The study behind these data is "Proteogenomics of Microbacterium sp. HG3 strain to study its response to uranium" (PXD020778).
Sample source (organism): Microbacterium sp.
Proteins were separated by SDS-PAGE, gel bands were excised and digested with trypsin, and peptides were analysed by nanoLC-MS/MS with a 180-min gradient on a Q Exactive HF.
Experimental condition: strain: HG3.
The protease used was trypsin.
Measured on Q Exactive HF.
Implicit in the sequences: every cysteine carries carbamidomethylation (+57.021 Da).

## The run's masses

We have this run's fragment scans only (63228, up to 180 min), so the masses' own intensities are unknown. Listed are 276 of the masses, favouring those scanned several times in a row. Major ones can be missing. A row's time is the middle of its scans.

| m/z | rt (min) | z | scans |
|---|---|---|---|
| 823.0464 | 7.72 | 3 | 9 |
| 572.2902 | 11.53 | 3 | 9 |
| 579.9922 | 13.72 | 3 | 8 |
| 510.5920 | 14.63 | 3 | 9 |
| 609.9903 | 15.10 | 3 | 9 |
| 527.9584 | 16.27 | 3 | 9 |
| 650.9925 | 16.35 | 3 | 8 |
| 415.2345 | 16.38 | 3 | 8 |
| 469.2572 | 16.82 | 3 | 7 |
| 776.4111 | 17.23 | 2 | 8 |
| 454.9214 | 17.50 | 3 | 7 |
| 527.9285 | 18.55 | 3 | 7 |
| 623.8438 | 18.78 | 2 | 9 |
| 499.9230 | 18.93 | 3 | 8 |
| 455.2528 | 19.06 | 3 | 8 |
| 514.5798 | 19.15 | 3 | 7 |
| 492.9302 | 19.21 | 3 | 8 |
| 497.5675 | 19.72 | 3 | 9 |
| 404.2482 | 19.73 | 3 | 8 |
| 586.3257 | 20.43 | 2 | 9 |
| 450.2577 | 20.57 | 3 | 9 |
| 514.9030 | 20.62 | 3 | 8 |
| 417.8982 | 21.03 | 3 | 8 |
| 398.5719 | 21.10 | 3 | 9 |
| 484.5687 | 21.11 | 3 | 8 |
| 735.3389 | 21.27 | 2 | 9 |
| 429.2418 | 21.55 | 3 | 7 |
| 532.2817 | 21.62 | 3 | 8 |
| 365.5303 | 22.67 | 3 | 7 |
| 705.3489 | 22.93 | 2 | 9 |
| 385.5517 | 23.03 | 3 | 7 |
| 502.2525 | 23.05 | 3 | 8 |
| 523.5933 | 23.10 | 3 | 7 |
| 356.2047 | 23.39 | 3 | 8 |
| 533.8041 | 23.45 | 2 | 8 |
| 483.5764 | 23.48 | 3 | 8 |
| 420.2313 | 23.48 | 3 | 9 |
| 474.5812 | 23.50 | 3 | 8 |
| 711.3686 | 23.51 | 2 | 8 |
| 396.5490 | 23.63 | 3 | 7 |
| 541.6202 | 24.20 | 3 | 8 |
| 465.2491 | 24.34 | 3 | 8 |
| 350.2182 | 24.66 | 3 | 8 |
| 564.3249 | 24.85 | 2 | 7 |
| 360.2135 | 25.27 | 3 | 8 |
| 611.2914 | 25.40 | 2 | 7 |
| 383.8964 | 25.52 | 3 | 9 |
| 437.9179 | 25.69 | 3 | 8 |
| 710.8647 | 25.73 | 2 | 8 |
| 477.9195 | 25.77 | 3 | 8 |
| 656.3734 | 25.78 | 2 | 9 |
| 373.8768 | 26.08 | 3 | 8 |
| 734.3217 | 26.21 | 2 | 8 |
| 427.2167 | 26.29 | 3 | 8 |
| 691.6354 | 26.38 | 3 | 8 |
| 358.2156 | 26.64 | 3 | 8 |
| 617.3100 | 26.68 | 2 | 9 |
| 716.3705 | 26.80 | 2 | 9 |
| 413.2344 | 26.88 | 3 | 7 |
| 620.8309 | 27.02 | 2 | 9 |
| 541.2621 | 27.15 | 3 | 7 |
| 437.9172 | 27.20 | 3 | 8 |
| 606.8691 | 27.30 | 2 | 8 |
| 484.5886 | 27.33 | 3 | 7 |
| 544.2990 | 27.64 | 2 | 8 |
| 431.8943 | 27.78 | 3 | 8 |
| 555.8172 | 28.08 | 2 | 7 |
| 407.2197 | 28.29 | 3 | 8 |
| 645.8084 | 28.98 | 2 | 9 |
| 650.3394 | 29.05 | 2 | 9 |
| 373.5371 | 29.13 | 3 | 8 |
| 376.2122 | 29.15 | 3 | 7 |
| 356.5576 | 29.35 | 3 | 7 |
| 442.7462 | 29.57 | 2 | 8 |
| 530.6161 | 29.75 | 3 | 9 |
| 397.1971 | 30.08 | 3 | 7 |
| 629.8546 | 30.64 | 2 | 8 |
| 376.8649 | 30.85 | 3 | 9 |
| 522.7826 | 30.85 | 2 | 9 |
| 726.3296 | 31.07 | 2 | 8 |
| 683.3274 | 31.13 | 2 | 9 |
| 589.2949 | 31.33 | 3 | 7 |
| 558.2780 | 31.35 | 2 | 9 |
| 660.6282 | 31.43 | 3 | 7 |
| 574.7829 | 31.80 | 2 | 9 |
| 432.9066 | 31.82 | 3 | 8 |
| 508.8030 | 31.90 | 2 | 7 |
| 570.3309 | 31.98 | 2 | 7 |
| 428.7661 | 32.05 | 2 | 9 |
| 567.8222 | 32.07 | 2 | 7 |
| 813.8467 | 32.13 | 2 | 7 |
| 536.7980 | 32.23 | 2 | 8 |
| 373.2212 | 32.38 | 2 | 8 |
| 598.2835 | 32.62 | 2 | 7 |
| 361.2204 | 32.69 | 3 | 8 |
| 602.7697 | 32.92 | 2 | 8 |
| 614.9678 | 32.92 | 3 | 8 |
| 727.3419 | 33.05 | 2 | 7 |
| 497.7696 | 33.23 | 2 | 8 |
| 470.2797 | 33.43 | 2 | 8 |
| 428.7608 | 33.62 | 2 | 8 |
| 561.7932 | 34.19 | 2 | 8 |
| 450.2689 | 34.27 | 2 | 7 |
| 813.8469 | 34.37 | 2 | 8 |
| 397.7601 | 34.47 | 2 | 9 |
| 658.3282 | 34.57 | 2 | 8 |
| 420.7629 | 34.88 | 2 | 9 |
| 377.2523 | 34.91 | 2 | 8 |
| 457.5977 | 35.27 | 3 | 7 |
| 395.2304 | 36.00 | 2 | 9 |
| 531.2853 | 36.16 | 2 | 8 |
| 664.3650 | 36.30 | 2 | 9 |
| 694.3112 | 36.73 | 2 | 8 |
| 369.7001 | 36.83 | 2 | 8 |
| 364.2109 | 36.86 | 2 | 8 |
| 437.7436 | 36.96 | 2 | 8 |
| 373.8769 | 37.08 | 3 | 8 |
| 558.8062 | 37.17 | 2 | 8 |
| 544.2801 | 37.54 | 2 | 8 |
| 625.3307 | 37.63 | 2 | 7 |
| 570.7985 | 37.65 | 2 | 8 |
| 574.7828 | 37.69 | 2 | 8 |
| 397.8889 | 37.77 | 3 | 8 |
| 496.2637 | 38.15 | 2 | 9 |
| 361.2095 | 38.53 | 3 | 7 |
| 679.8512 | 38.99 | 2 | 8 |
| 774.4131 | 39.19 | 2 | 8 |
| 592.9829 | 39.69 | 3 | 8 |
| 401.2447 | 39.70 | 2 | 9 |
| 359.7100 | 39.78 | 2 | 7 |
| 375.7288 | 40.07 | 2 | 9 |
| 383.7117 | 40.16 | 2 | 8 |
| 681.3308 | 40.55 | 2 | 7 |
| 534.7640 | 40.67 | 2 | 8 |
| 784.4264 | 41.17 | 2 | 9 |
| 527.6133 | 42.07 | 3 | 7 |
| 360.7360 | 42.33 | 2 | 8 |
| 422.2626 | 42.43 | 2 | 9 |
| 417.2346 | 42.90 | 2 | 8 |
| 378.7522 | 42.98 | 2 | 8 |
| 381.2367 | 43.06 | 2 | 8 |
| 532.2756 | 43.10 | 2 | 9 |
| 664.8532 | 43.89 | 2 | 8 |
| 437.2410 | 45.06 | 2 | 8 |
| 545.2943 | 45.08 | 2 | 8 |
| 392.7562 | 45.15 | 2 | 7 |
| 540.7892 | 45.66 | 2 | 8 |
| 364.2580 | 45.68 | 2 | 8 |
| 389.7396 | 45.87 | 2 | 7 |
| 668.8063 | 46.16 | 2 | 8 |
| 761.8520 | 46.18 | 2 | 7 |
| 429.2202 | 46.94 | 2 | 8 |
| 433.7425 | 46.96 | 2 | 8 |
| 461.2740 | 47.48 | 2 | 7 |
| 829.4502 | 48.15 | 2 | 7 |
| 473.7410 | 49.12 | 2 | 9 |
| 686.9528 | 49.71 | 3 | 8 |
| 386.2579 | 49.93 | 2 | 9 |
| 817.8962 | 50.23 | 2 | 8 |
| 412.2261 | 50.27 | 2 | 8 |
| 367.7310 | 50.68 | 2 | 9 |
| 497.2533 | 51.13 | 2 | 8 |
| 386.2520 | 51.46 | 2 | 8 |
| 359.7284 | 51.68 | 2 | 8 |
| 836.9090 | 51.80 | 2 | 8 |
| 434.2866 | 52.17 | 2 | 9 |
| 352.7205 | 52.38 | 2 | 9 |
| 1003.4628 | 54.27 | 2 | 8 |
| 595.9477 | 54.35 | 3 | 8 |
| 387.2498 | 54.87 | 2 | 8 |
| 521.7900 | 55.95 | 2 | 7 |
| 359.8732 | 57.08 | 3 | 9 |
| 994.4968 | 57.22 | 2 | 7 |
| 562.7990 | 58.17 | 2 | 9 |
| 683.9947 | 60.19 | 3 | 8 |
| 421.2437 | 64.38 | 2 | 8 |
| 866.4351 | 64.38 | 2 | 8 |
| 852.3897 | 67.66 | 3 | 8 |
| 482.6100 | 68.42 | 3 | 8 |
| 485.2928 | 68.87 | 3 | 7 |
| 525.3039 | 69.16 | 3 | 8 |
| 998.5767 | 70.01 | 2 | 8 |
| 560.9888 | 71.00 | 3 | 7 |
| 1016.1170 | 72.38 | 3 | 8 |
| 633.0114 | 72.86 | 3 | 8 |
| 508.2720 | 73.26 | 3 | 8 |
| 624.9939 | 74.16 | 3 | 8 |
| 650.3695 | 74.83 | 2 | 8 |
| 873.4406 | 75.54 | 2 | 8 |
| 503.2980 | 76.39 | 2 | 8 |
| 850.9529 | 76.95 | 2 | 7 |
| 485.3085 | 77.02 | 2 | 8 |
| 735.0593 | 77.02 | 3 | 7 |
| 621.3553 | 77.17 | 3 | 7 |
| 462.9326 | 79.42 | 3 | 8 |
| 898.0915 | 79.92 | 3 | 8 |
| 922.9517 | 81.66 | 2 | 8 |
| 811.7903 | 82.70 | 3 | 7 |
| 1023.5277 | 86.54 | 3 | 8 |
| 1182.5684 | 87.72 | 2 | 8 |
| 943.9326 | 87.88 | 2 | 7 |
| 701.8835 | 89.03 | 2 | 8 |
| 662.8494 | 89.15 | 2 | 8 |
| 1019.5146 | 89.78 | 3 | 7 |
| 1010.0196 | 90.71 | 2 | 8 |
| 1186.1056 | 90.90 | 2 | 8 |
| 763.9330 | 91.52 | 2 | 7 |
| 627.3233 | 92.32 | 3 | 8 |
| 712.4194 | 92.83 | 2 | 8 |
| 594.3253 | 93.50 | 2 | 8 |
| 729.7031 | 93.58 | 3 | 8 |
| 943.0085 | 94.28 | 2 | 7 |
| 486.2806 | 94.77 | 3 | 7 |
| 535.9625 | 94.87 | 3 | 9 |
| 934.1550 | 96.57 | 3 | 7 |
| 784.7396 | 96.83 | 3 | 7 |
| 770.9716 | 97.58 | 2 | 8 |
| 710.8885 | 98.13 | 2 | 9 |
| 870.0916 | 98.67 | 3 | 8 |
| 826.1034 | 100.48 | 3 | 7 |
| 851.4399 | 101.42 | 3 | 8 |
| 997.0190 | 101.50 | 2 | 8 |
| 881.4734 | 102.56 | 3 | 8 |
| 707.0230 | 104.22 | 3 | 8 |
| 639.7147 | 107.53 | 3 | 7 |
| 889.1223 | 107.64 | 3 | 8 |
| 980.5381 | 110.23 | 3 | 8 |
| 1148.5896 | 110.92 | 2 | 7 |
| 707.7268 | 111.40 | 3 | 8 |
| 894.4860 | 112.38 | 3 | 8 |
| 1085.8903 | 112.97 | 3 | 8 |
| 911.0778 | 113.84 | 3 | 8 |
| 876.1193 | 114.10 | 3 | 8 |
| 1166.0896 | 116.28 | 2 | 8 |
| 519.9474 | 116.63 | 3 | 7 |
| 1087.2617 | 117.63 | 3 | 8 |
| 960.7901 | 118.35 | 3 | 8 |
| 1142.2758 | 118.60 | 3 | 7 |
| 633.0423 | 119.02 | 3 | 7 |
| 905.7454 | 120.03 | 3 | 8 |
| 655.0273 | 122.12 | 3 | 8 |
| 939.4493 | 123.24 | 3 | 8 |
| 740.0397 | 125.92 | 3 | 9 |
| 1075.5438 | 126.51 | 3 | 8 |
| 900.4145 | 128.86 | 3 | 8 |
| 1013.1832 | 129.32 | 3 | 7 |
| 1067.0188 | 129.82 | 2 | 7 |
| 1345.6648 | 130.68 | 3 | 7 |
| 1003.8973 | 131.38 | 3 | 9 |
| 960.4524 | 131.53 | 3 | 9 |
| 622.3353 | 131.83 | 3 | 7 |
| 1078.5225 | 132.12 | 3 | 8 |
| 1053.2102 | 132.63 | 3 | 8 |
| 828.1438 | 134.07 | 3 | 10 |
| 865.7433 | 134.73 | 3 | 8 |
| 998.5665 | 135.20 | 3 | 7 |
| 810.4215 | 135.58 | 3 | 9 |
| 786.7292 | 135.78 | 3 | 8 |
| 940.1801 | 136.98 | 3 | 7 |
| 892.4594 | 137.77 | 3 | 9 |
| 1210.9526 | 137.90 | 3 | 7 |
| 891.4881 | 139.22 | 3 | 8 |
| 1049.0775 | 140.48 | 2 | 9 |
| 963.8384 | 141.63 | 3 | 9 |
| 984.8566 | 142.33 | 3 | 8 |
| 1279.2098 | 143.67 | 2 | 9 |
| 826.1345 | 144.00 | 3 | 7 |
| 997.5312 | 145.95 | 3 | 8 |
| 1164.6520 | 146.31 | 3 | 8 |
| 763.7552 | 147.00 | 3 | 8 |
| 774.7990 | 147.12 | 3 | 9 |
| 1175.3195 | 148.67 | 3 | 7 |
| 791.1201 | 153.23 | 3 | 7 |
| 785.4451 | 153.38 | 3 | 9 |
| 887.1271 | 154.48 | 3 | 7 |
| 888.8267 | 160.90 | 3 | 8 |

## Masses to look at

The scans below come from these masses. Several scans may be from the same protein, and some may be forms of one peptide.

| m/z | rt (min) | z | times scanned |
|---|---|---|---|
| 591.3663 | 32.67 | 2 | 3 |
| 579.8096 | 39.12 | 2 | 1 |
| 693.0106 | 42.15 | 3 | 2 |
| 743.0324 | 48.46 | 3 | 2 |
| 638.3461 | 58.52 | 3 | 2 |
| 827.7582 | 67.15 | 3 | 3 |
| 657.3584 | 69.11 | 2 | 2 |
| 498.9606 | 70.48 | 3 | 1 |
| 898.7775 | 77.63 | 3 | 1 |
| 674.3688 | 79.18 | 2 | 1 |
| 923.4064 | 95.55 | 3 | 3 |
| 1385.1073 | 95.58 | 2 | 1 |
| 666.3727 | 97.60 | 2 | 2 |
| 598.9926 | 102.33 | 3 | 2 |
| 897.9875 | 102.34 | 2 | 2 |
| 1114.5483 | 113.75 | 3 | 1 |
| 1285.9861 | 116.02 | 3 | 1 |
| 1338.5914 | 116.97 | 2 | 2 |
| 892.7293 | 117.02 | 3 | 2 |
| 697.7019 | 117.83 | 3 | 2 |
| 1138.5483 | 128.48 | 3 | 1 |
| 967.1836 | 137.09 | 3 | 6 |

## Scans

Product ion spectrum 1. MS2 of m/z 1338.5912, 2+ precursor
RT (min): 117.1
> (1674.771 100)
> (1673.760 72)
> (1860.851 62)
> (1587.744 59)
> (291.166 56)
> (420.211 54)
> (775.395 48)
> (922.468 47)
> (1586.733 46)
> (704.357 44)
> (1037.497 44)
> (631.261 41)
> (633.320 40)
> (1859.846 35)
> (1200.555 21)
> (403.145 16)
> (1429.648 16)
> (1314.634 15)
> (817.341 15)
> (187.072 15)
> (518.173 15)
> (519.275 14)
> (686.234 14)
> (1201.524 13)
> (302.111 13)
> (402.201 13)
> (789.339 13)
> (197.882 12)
Match: ISGEEDWWSGTDLYDFAANVEGSK [0.99]
From: EfeM/EfeO family lipoprotein (NMQ05_10435, A0ACD4B1M9, Microbacterium maritypicum)
Fragment ions:
291.166 → y3
420.211 → y4
519.275 → y5
633.320 → y6
704.357 → y7
775.395 → y8
922.468 → y9
1037.497 → y10
1200.555 → y11
1586.733 → y15
1673.760 → y16
1859.846 → y17
631.261 → b6
817.341 → b7
402.201 → y4-H2O
1201.524 → y21-NH3 2+
789.339 → a7
187.072 → internal-GE
302.111 → internal-DW
403.145 → internal-SGEE
1587.744 → y15 M+1
1674.771 → y16 M+1
1860.851 → y17 M+1

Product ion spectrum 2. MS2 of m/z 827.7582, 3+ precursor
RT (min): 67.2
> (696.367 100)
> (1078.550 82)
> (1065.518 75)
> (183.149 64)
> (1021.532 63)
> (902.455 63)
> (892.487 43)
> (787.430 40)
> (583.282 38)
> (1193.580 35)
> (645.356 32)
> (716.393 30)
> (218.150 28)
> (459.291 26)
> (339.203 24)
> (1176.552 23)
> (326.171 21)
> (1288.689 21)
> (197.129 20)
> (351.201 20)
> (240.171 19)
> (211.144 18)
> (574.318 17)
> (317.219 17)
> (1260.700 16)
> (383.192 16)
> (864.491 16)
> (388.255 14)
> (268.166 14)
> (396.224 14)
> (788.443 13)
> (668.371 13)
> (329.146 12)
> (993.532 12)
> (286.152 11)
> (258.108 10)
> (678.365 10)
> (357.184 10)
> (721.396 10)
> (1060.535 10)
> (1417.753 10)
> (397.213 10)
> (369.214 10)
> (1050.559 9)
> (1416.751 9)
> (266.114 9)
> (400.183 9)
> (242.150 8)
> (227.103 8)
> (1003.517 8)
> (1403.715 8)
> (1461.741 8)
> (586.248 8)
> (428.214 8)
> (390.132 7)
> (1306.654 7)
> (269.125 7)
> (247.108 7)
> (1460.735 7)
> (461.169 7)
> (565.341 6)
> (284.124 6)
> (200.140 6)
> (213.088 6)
Match: ERAPELPVEGPIQYDAAADAAVAK [0.99]
From: Phosphate acetyltransferase (F6W70_03485, A0AAD3X389, Microbacterium maritypicum)
Fragment ions:
218.150 → y2
317.219 → y3
388.255 → y4
459.291 → y5
574.318 → y6
645.356 → y7
716.393 → y8
787.430 → y9
902.455 → y10
1065.518 → y11
1193.580 → y12
1306.654 → y13
1403.715 → y14
1460.735 → y15
286.152 → b2
357.184 → b3
583.282 → b5
696.367 → b6
397.213 → b7 2+
892.487 → b8
1021.532 → b9
1078.550 → b10
1288.689 → b12
1416.751 → b13
200.140 → y2-H2O
1176.552 → y12-NH3
269.125 → b2-NH3
1003.517 → b9-H2O
1060.535 → b10-H2O
668.371 → a6
864.491 → a8
993.532 → a9
1050.559 → a10
1260.700 → a12
183.149 → internal-LP-CO
197.129 → internal-PV
211.144 → internal-LP
227.103 → internal-PE
242.150 → internal-IQ
258.108 → internal-DAA
266.114 → internal-EGP-H2O
268.166 → internal-GPI
284.124 → internal-EGP
326.171 → internal-PVE
329.146 → internal-DAAA
339.203 → internal-PIQ
383.192 → internal-PVEG
396.224 → internal-GPIQ
1417.753 → b13 M+1
1461.741 → y15 M+1

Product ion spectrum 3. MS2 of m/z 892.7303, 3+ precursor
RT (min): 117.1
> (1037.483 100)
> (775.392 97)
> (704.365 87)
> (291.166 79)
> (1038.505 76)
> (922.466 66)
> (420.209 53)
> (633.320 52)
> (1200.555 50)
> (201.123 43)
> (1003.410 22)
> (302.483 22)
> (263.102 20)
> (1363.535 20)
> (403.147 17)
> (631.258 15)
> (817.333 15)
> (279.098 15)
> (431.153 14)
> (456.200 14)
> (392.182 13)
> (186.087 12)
Same neutral mass as scan 1, at another charge and at about the same time. Shared peaks include that scan's y3, y4, y6, y7, y8, y9, y10 and y11.
Match: ISGEEDWWSGTDLYDFAANVEGSK [0.99]
From: EfeM/EfeO family lipoprotein (NMQ05_10435, A0ACD4B1M9, Microbacterium maritypicum)
Fragment ions:
291.166 → y3
420.209 → y4
633.320 → y6
704.365 → y7
775.392 → y8
922.466 → y9
1037.483 → y10
1200.555 → y11
201.123 → b2
631.258 → b6
817.333 → b7
1003.410 → b8
1363.535 → b12
186.087 → internal-AN
263.102 → internal-DF
279.098 → internal-YD
392.182 → internal-DLY
403.147 → internal-SGEE
431.153 → internal-EDW

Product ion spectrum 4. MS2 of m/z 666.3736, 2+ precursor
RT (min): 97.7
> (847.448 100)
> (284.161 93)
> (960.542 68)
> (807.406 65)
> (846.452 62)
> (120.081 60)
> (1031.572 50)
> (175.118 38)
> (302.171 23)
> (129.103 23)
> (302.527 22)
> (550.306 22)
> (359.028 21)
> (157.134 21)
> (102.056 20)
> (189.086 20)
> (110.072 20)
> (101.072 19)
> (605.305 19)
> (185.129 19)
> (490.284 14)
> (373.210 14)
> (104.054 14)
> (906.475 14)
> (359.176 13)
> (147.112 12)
Match: STIALGALDALMR [0.99]
From: Phosphate acetyltransferase (F6W70_03485, A0AAD3X389, Microbacterium maritypicum)
Fragment ions:
175.118 → y1
490.284 → y4
605.305 → y5
846.452 → y8
189.086 → b2
302.171 → b3
373.210 → b4
284.161 → b3-H2O
104.054 → immonium M

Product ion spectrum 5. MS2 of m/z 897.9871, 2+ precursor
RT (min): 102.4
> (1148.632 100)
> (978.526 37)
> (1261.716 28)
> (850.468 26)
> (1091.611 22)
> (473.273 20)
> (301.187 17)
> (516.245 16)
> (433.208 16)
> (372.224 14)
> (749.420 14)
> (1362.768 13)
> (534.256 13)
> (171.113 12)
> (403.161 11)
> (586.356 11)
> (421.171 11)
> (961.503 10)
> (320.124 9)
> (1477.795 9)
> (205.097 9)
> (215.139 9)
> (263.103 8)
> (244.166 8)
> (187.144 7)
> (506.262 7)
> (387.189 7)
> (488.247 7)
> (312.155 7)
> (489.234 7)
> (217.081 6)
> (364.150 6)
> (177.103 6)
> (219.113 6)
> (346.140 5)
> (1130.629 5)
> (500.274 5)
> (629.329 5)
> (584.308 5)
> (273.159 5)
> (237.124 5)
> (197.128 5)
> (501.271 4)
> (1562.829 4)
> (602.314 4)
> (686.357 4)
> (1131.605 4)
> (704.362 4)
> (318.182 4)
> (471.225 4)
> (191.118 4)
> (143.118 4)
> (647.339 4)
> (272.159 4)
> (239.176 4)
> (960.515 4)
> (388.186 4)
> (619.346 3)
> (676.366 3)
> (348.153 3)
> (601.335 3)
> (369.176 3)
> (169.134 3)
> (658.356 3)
Match: IGFDTLGLQTYLTAGPK [0.99]
From: Ribosome-binding ATPase YchF (ychF, A0AAD3X3V4, Microbacterium maritypicum)
Fragment ions:
244.166 → y2
301.187 → y3
372.224 → y4
473.273 → y5
586.356 → y6
749.420 → y7
850.468 → y8
978.526 → y9
1091.611 → y10
1148.632 → y11
1261.716 → y12
1362.768 → y13
1477.795 → y14
171.113 → b2
318.182 → b3
433.208 → b4
534.256 → b5
647.339 → b6
704.362 → b7
960.515 → y9-H2O
961.503 → y9-NH3
1130.629 → y11-H2O
1131.605 → y11-NH3
516.245 → b5-H2O
629.329 → b6-H2O
686.357 → b7-H2O
143.118 → a2
506.262 → a5
619.346 → a6
676.366 → a7
177.103 → internal-GF-CO
187.144 → internal-TL-CO
197.128 → internal-TL-H2O
205.097 → internal-GF
215.139 → internal-TL
217.081 → internal-DT
263.103 → internal-FD
272.159 → internal-TLG
320.124 → internal-GFD
346.140 → internal-FDT-H2O
364.150 → internal-FDT
387.189 → internal-DTLG
421.171 → internal-GFDT

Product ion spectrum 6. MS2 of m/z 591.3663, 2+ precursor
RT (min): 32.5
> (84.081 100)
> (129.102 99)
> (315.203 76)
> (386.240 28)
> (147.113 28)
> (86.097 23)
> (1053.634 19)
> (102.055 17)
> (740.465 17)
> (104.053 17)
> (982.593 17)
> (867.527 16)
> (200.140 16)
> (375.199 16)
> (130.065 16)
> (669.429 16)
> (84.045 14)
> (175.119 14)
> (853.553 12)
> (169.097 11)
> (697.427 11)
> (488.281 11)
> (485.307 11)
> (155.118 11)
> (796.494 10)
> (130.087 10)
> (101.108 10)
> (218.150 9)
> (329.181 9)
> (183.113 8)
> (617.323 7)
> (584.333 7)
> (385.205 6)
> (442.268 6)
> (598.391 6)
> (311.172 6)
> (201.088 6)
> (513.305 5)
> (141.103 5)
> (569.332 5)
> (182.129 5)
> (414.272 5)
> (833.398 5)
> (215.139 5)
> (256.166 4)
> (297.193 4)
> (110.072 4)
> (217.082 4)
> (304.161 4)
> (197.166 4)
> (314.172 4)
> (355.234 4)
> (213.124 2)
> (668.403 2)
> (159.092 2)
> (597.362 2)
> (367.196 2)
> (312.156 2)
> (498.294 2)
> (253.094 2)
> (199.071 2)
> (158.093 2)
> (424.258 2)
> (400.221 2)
Match: KAELAALVAPAK [0.99]
From: Ribosome-binding ATPase YchF (ychF, A0AAD3X3V4, Microbacterium maritypicum)
Fragment ions:
147.113 → y1
218.150 → y2
315.203 → y3
386.240 → y4
485.307 → y5
598.391 → y6
669.429 → y7
740.465 → y8
853.553 → y9
982.593 → y10
1053.634 → y11
200.140 → b2
329.181 → b3
442.268 → b4
513.305 → b5
584.333 → b6
697.427 → b7
796.494 → b8
867.527 → b9
129.102 → y1-H2O
130.087 → y1-NH3
297.193 → y3-H2O
182.129 → b2-H2O
183.113 → b2-NH3
311.172 → b3-H2O
312.156 → b3-NH3
424.258 → b4-H2O
101.108 → a1
414.272 → a4
141.103 → internal-AP-CO
169.097 → internal-AP
201.088 → internal-AE
256.166 → internal-LAA
314.172 → internal-AEL
355.234 → internal-AALV
385.205 → internal-AELA
84.045 → immonium E-H2O
84.081 → immonium K-NH3
86.097 → immonium L/I
102.055 → immonium E

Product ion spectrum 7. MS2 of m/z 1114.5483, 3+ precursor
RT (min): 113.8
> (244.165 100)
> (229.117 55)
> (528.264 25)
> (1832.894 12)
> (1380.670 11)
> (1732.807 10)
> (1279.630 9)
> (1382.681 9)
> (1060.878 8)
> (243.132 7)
Match: EVLDAIGDAGYRDVEEVKTAEEDLMFSLPK with an M+2 precursor [0.60]
Fragment ions:
244.165 → y2
1279.630 → y11
1380.670 → y12
229.117 → b2
528.264 → b5
1732.807 → b16

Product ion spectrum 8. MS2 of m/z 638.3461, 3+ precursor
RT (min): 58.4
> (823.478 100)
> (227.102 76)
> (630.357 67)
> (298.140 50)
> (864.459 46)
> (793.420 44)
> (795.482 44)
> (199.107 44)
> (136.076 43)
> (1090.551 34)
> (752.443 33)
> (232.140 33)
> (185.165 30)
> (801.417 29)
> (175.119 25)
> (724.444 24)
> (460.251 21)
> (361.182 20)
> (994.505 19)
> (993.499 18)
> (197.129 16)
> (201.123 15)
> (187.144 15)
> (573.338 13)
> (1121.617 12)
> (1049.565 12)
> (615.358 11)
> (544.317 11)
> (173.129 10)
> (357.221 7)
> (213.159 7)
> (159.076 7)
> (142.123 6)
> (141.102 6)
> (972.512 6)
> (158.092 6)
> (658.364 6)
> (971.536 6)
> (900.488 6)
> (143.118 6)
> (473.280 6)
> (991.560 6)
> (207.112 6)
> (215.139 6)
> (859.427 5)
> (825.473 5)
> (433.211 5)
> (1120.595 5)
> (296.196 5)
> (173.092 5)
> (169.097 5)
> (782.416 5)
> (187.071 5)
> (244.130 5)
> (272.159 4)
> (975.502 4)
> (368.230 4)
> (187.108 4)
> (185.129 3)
Match: SIRPAGGLAPEAYGLVEGR [0.99]
Fragment ions:
175.119 → y1
232.140 → y2
361.182 → y3
460.251 → y4
573.338 → y5
630.357 → y6
793.420 → y7
864.459 → y8
993.499 → y9
1090.551 → y10
201.123 → b2
357.221 → b3
752.443 → b8
823.478 → b9
1049.565 → b11
158.092 → y1-NH3
173.129 → a2
724.444 → a8
795.482 → a9
141.102 → internal-PA-CO
159.076 → internal-EG-CO
169.097 → internal-PA
185.129 → internal-LA
185.165 → internal-LV-CO
187.071 → internal-EG
199.107 → internal-PE-CO
213.159 → internal-LV
227.102 → internal-PE
298.140 → internal-APE
136.076 → immonium Y
994.505 → y9 M+1

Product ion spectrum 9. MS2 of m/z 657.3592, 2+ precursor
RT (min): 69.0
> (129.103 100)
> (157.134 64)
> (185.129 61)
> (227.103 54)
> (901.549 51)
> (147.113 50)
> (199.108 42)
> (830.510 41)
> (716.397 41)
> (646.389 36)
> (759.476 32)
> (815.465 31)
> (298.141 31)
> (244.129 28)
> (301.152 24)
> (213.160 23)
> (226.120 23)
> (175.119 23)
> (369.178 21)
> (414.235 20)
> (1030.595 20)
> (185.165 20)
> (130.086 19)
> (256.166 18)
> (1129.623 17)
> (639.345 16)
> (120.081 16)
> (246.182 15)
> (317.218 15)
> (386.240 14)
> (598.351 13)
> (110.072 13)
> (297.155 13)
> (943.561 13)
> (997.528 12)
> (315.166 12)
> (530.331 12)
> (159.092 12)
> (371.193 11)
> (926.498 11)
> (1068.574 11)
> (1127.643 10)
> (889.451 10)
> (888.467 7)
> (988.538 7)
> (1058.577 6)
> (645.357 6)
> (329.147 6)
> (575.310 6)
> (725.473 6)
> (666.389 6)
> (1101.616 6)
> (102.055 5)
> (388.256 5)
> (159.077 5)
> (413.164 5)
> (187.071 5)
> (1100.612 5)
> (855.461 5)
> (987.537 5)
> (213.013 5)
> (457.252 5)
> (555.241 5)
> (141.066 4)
Match: ADPEAALSTIVAR [0.99]
From: Phosphate acetyltransferase (F6W70_03485, A0AAD3X389, Microbacterium maritypicum)
Fragment ions:
175.119 → y1
646.389 → y6
759.476 → y7
830.510 → y8
901.549 → y9
1030.595 → y10
1127.643 → y11
187.071 → b2
413.164 → b4
555.241 → b6
159.077 → a2
102.055 → immonium E

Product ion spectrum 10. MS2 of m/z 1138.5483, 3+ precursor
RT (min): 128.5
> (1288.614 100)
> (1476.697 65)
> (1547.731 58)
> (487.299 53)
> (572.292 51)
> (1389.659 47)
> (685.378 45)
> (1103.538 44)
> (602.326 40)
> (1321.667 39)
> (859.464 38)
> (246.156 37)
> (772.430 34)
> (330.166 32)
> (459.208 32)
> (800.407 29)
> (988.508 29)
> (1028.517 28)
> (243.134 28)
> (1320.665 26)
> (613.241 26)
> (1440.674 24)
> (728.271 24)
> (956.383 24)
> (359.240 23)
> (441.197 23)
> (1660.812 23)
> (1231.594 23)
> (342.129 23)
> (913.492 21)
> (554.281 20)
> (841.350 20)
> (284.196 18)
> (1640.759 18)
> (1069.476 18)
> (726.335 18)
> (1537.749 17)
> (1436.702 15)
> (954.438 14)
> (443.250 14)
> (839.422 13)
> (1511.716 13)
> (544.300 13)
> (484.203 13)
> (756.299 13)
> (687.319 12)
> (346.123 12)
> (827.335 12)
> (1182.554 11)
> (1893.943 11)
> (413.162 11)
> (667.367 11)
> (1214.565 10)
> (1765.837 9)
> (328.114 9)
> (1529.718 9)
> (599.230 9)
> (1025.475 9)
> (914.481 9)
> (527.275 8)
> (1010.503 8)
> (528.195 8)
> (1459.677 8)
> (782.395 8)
Match: IESELIDLDPEDAAELLASTGQDESGLDQLAR [0.99]
From: Ribosome-binding ATPase YchF (ychF, A0AAD3X3V4, Microbacterium maritypicum)
Fragment ions:
246.156 → y2
359.240 → y3
487.299 → y4
602.326 → y5
772.430 → y7
859.464 → y8
988.508 → y9
1103.538 → y10
1231.594 → y11
1288.614 → y12
1389.659 → y13
1476.697 → y14
1547.731 → y15
1660.812 → y16
243.134 → b2
330.166 → b3
459.208 → b4
572.292 → b5
685.378 → b6
800.407 → b7
913.492 → b8
1028.517 → b9
1440.674 → b13
1511.716 → b14
1640.759 → b15
1214.565 → y11-NH3
1459.677 → y14-NH3
1529.718 → y15-H2O
441.197 → b4-H2O
554.281 → b5-H2O
667.367 → b6-H2O
782.395 → b7-H2O
1010.503 → b9-H2O
544.300 → a5
328.114 → internal-ESE-H2O
342.129 → internal-DPE
346.123 → internal-ESE
443.250 → internal-SELI
484.203 → internal-PEDAA

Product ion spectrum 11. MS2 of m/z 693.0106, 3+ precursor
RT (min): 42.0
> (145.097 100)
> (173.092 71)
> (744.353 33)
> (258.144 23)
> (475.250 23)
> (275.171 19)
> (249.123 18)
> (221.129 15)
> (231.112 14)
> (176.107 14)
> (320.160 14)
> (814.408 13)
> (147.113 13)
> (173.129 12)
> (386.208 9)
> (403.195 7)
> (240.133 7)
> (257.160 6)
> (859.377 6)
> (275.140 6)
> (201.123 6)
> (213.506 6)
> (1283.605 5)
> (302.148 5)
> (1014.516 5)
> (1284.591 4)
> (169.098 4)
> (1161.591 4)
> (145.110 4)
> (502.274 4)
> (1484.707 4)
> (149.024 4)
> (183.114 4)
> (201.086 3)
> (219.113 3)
Match: TAFTVTGDRVAVDGPDAEQK [0.90]
From: EfeM/EfeO family lipoprotein (NMQ05_10435, A0ACD4B1M9, Microbacterium maritypicum)
Fragment ions:
147.113 → y1
275.171 → y2
475.250 → y4
744.353 → y7
859.377 → y8
173.092 → b2
320.160 → b3
257.160 → y2-H2O
258.144 → y2-NH3
386.208 → y3-H2O
302.148 → b3-H2O
403.195 → b4-H2O
145.097 → a2
173.129 → internal-TV-CO
183.114 → internal-TV-H2O
201.086 → internal-AE
201.123 → internal-TV
219.113 → internal-AF
221.129 → internal-FT-CO
231.112 → internal-FT-H2O
249.123 → internal-FT

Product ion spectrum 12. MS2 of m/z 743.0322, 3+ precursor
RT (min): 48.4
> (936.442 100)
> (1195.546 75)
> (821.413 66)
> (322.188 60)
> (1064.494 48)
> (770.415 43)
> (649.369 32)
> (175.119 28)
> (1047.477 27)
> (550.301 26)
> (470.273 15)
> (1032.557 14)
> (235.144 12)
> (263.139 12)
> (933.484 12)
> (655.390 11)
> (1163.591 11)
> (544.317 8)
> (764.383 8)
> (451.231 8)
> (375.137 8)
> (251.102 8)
Match: ARLEGKDYVMQDGDVVEFR [0.99]
From: Ribosome-binding ATPase YchF (ychF, A0AAD3X3V4, Microbacterium maritypicum)
Fragment ions:
175.119 → y1
322.188 → y2
451.231 → y3
550.301 → y4
649.369 → y5
821.413 → y7
936.442 → y8
1064.494 → y9
1195.546 → y10
470.273 → b4
655.390 → b6
770.415 → b7
933.484 → b8
1032.557 → b9
1163.591 → b10
1047.477 → y9-NH3
235.144 → internal-YV-CO
263.139 → internal-YV
375.137 → internal-MQD

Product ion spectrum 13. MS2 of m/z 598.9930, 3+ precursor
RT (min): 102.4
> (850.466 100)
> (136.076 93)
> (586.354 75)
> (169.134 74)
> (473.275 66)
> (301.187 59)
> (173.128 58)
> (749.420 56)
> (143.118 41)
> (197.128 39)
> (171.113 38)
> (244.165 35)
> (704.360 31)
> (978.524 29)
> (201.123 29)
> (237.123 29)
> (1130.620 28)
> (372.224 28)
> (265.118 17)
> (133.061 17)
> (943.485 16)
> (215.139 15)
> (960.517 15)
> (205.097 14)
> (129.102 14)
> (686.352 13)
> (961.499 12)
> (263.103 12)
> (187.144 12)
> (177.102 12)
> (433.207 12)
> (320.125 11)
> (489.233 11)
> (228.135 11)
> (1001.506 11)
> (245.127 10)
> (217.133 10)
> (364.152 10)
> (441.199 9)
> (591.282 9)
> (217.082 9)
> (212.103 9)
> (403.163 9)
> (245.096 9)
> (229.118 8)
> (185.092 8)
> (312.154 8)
The same neutral mass as scan 5, in a different charge state and at about the same time. The peaks in common include that scan's y2, y3, y4, y5, y6, y7, y8 and y9.
Match: IGFDTLGLQTYLTAGPK [0.99]
From: Ribosome-binding ATPase YchF (ychF, A0AAD3X3V4, Microbacterium maritypicum)
Fragment ions:
244.165 → y2
301.187 → y3
372.224 → y4
473.275 → y5
586.354 → y6
749.420 → y7
850.466 → y8
978.524 → y9
171.113 → b2
433.207 → b4
704.360 → b7
129.102 → y1-H2O
228.135 → y5-H2O 2+
960.517 → y9-H2O
961.499 → y9-NH3
1130.620 → y11-H2O
686.352 → b7-H2O
143.118 → a2
177.102 → internal-GF-CO
187.144 → internal-TL-CO
197.128 → internal-TL-H2O
205.097 → internal-GF
215.139 → internal-TL
217.082 → internal-DT
237.123 → internal-TY-CO
263.103 → internal-FD
265.118 → internal-TY
320.125 → internal-GFD
364.152 → internal-FDT
136.076 → immonium Y

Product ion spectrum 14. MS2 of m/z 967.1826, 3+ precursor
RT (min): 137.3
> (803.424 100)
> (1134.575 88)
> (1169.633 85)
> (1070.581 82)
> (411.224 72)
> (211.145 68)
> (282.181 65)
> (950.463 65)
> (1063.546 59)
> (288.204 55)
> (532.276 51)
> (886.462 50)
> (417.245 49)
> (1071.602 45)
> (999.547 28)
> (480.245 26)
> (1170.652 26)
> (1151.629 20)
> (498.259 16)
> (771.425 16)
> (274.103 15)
Match: LVSEGTLAGDILPIAESVAIM(+15.99)GTLDEIR [0.90]
Fragment ions:
288.204 → y2
417.245 → y3
532.276 → y4
803.424 → y7
950.463 → y8
1063.546 → y9
1134.575 → y10
771.425 → b8
1169.633 → b12
886.462 → y8-CH4SO
999.547 → y9-CH4SO
1070.581 → y10-CH4SO
282.181 → b3-H2O
411.224 → b4-H2O
1151.629 → b12-H2O
211.145 → internal-LP
274.103 → internal-SEG
498.259 → internal-PIAES

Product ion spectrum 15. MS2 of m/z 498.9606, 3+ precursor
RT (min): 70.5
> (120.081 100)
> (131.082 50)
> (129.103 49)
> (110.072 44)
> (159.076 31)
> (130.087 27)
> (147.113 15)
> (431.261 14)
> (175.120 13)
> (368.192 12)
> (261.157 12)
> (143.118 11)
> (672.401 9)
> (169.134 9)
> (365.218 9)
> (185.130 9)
Match: SAGAVAIGPVLQGLNK [0.90]
From: Phosphate acetyltransferase (F6W70_03485, A0AAD3X389, Microbacterium maritypicum)
Fragment ions:
147.113 → y1
261.157 → y2
131.082 → y2 2+
431.261 → y4
672.401 → y6
159.076 → b2
129.103 → y1-H2O
130.087 → y1-NH3
368.192 → b5-H2O
185.130 → internal-AI

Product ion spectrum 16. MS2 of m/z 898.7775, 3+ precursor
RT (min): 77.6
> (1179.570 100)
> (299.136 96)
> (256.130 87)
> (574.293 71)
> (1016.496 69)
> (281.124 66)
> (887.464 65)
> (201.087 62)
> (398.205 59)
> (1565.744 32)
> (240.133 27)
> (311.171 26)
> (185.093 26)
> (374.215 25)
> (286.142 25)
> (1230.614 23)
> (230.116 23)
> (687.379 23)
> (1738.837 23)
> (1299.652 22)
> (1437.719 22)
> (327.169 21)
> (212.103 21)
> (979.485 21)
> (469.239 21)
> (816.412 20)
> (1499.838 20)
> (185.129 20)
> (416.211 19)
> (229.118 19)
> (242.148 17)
Match: AASSVAEVELTAEEKYEAELAEQAR [0.90]
Fragment ions:
374.215 → y3
574.293 → y5
687.379 → y6
816.412 → y7
887.464 → y8
1016.496 → y9
1179.570 → y10
1565.744 → y13
230.116 → b3
416.211 → b5
212.103 → b3-H2O
299.136 → b4-H2O
398.205 → b5-H2O
469.239 → b6-H2O
185.129 → internal-LA
201.087 → internal-AE
229.118 → internal-EV

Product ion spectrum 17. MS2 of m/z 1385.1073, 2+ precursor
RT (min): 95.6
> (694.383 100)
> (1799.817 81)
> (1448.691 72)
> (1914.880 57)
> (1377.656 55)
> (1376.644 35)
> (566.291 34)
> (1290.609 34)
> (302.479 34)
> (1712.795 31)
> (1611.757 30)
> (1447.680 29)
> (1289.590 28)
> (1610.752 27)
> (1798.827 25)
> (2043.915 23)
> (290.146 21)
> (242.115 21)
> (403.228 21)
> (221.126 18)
Match: GTTFDGFEDSTYASGEFFDKYIDR with an M+1 precursor [0.90]
Fragment ions:
290.146 → y2
403.228 → y3
566.291 → y4
694.383 → y5
1376.644 → y11
1447.680 → y12
1610.752 → y13
1798.827 → y15
242.115 → b3-H2O
1377.656 → y11 M+1
1448.691 → y12 M+1
1611.757 → y13 M+1
1799.817 → y15 M+1

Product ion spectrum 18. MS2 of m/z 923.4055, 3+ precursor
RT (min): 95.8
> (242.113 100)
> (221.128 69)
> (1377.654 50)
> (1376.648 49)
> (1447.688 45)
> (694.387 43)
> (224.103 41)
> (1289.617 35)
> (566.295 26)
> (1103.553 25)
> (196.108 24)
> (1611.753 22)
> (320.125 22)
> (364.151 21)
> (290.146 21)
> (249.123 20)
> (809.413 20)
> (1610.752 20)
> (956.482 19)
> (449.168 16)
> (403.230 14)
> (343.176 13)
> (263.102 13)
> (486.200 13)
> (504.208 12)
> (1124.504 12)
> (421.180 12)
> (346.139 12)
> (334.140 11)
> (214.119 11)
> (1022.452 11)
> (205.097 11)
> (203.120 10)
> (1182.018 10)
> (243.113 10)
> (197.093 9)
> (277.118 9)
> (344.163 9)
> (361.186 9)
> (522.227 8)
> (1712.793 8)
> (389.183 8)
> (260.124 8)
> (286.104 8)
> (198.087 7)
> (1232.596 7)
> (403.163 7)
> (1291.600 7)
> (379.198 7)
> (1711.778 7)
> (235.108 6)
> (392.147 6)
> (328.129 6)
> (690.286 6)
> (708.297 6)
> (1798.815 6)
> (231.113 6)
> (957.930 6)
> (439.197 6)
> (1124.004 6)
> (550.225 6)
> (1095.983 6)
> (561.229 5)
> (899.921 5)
Match: GTTFDGFEDSTYASGEFFDKYIDR [0.99]
Fragment ions:
290.146 → y2
403.230 → y3
566.295 → y4
694.387 → y5
809.413 → y6
956.482 → y7
1103.553 → y8
1232.596 → y9
1289.617 → y10
1376.648 → y11
1447.688 → y12
1610.752 → y13
1711.778 → y14
1798.815 → y15
899.921 → y15 2+
1124.004 → y19 2+
260.124 → b3
522.227 → b5
242.113 → b3-H2O
389.183 → b4-H2O
504.208 → b5-H2O
561.229 → b6-H2O
708.297 → b7-H2O
205.097 → internal-GF
221.128 → internal-TF-CO
231.113 → internal-TF-H2O
235.108 → internal-YA
249.123 → internal-TF
263.102 → internal-FD
277.118 → internal-FE
320.125 → internal-FDG
334.140 → internal-GFE
346.139 → internal-TFD-H2O
364.151 → internal-TFD
392.147 → internal-FED
449.168 → internal-DGFE
1124.504 → y19 2+ M+1
1377.654 → y11 M+1
1611.753 → y13 M+1
1712.793 → y14 M+1

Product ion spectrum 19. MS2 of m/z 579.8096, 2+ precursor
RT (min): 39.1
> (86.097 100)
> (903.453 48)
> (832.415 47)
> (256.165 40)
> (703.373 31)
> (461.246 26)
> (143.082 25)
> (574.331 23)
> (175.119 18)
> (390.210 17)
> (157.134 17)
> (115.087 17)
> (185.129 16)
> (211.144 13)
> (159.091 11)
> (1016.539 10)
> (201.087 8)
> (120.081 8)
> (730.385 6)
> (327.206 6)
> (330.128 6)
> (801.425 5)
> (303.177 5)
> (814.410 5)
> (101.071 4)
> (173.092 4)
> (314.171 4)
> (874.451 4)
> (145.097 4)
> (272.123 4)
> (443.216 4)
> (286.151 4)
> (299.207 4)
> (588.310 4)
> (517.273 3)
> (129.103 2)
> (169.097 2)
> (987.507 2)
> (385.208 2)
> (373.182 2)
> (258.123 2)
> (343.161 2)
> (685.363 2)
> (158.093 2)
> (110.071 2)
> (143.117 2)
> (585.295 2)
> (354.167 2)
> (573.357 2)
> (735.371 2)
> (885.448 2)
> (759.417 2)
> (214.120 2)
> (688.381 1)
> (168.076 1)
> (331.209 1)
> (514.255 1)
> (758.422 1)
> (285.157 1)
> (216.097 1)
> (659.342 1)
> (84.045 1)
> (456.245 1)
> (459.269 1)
Match: AALAEELASQR [0.99]
Fragment ions:
175.119 → y1
303.177 → y2
390.210 → y3
461.246 → y4
574.331 → y5
703.373 → y6
832.415 → y7
903.453 → y8
1016.539 → y9
143.082 → b2
256.165 → b3
327.206 → b4
456.245 → b5
158.093 → y1-NH3
286.151 → y2-NH3
373.182 → y3-NH3
685.363 → y6-H2O
814.410 → y7-H2O
885.448 → y8-H2O
115.087 → a2
299.207 → a4
157.134 → internal-AL-CO
173.092 → internal-AE-CO
185.129 → internal-AL
201.087 → internal-AE
216.097 → internal-SQ
314.171 → internal-LAE
330.128 → internal-AEE
385.208 → internal-ALAE
443.216 → internal-LAEE
84.045 → immonium E-H2O
86.097 → immonium L/I
101.071 → immonium Q

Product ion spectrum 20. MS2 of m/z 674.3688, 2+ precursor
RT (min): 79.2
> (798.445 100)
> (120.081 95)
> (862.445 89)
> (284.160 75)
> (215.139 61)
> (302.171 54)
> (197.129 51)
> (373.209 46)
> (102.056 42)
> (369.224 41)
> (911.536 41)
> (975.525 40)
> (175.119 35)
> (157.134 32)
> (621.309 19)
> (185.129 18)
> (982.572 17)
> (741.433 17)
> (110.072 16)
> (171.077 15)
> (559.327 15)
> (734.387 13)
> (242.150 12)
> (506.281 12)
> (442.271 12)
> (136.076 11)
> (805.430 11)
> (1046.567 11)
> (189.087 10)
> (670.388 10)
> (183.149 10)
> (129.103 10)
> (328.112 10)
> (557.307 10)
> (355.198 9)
Compared with scan 4, this peptide measures about 15.99 Da heavier. Recurring here: that scan's b2, b3, b4 and y1. Moved by the same mass: that scan's y4 to 506.281, y5 to 621.309, y8 to 862.445.
Match: STIALGALDALM(+15.99)R [0.99]
From: Phosphate acetyltransferase (F6W70_03485, A0AAD3X389, Microbacterium maritypicum)
Fragment ions:
175.119 → y1
506.281 → y4
621.309 → y5
734.387 → y6
805.430 → y7
862.445 → y8
975.525 → y9
1046.567 → y10
189.087 → b2
302.171 → b3
373.209 → b4
557.307 → y5-CH4SO
670.388 → y6-CH4SO
798.445 → y8-CH4SO
911.536 → y9-CH4SO
982.572 → y10-CH4SO
171.077 → b2-H2O
284.160 → b3-H2O
355.198 → b4-H2O
157.134 → internal-IA-CO
185.129 → internal-IA
197.129 → internal-TI-H2O
215.139 → internal-TI
242.150 → internal-ALG

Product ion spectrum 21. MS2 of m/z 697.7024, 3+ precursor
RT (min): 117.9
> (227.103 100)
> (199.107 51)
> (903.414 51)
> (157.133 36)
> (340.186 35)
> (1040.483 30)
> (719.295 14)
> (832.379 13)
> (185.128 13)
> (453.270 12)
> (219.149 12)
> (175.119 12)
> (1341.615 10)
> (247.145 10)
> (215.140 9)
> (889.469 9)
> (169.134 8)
Match: LAPEILLGMLHAIEDENGR [0.90]
From: 2-amino-4-hydroxy-6-hydroxymethyldihydropteridine diphosphokinase (folK, A0AAJ5VCE6, Microbacterium maritypicum)
Fragment ions:
175.119 → y1
719.295 → y6
832.379 → y7
903.414 → y8
1040.483 → y9
1341.615 → y12
185.128 → b2
157.133 → a2
199.107 → internal-PE-CO
227.103 → internal-PE
340.186 → internal-PEI
453.270 → internal-PEIL

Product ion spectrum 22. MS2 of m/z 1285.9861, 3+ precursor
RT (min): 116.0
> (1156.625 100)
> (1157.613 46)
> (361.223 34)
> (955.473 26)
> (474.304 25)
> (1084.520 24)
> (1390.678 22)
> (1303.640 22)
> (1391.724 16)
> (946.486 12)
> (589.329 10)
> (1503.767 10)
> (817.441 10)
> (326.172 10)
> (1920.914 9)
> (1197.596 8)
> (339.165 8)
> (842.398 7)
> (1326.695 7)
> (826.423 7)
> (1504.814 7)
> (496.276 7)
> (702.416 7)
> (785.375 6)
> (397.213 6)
Match: unidentified

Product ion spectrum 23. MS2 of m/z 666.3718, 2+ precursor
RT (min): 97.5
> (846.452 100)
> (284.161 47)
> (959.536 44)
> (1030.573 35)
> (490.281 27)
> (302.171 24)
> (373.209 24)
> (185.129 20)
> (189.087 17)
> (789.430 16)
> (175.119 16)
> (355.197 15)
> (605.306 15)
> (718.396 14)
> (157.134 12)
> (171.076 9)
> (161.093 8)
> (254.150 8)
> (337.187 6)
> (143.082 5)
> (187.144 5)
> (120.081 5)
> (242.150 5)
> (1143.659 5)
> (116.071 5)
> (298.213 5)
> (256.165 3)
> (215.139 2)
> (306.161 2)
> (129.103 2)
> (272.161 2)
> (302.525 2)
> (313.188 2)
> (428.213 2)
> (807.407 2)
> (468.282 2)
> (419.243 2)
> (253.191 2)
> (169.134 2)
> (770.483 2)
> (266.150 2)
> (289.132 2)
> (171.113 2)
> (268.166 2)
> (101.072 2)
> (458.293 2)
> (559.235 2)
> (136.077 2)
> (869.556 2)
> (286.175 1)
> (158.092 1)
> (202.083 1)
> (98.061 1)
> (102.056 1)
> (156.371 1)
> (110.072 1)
Same precursor as scan 4 and at about the same time. Shared peaks include that scan's b2, b3, b4, y1, y4, y5 and y8.
Match: STIALGALDALMR [0.99]
From: Phosphate acetyltransferase (F6W70_03485, A0AAD3X389, Microbacterium maritypicum)
Fragment ions:
175.119 → y1
306.161 → y2
419.243 → y3
490.281 → y4
605.306 → y5
718.396 → y6
789.430 → y7
846.452 → y8
959.536 → y9
1030.573 → y10
1143.659 → y11
189.087 → b2
302.171 → b3
373.209 → b4
158.092 → y1-NH3
289.132 → y2-NH3
171.076 → b2-H2O
284.161 → b3-H2O
355.197 → b4-H2O
468.282 → b5-H2O
161.093 → a2
157.134 → internal-IA-CO
171.113 → internal-LG
185.129 → internal-IA
187.144 → internal-TI-CO
215.139 → internal-TI
242.150 → internal-ALG
268.166 → internal-TIA-H2O
286.175 → internal-TIA
298.213 → internal-IAL
313.188 → internal-ALGA

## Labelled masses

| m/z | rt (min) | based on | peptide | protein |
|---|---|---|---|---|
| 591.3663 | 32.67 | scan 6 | KAELAALVAPAK | ychF |
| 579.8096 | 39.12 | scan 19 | AALAEELASQR | - |
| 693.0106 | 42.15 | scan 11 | TAFTVTGDRVAVDGPDAEQK | EfeM/EfeO family lipoprotein (A0ACD4B1M9) |
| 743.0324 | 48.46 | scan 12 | ARLEGKDYVMQDGDVVEFR | ychF |
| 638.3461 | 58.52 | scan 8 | SIRPAGGLAPEAYGLVEGR | - |
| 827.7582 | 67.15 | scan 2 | ERAPELPVEGPIQYDAAADAAVAK | Phosphate acetyltransferase (A0AAD3X389) |
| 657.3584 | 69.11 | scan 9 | ADPEAALSTIVAR | Phosphate acetyltransferase (A0AAD3X389) |
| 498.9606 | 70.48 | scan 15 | SAGAVAIGPVLQGLNK | Phosphate acetyltransferase (A0AAD3X389) |
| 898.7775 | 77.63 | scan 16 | AASSVAEVELTAEEKYEAELAEQAR | - |
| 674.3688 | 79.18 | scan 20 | STIALGALDALM(+15.99)R | Phosphate acetyltransferase (A0AAD3X389) |
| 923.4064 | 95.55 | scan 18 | GTTFDGFEDSTYASGEFFDKYIDR | - |
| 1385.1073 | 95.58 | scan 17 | GTTFDGFEDSTYASGEFFDKYIDR with an M+1 precursor | - |
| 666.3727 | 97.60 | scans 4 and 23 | STIALGALDALMR | Phosphate acetyltransferase (A0AAD3X389) |
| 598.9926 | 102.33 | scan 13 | IGFDTLGLQTYLTAGPK | ychF |
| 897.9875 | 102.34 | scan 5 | IGFDTLGLQTYLTAGPK | ychF |
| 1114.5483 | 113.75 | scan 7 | EVLDAIGDAGYRDVEEVKTAEEDLMFSLPK with an M+2 precursor (uncertain) | - |
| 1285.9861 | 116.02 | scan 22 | unassigned | - |
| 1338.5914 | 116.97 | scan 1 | ISGEEDWWSGTDLYDFAANVEGSK | EfeM/EfeO family lipoprotein (A0ACD4B1M9) |
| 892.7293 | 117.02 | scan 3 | ISGEEDWWSGTDLYDFAANVEGSK | EfeM/EfeO family lipoprotein (A0ACD4B1M9) |
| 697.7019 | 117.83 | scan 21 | LAPEILLGMLHAIEDENGR | folK |
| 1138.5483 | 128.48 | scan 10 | IESELIDLDPEDAAELLASTGQDESGLDQLAR | ychF |
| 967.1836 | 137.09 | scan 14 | LVSEGTLAGDILPIAESVAIM(+15.99)GTLDEIR | - |

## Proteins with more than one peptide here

- Scans 1, 3 and 11: 2 peptides of EfeM/EfeO family lipoprotein (NMQ05_10435, A0ACD4B1M9, Microbacterium maritypicum). These scans cover residues 121-140 and 308-331 of its 410 residues.
- Scans 2, 4, 9, 15, 20 and 23: 4 peptides of Phosphate acetyltransferase (F6W70_03485, A0AAD3X389, Microbacterium maritypicum). These scans cover residues 17-29, 77-89, 604-627 and 660-675 of its 710 residues.
- Scans 5, 6, 10, 12 and 13: 4 peptides of Ribosome-binding ATPase YchF (ychF, A0AAD3X3V4, Microbacterium maritypicum). These scans cover residues 215-226, 234-282 and 336-354 of its 357 residues.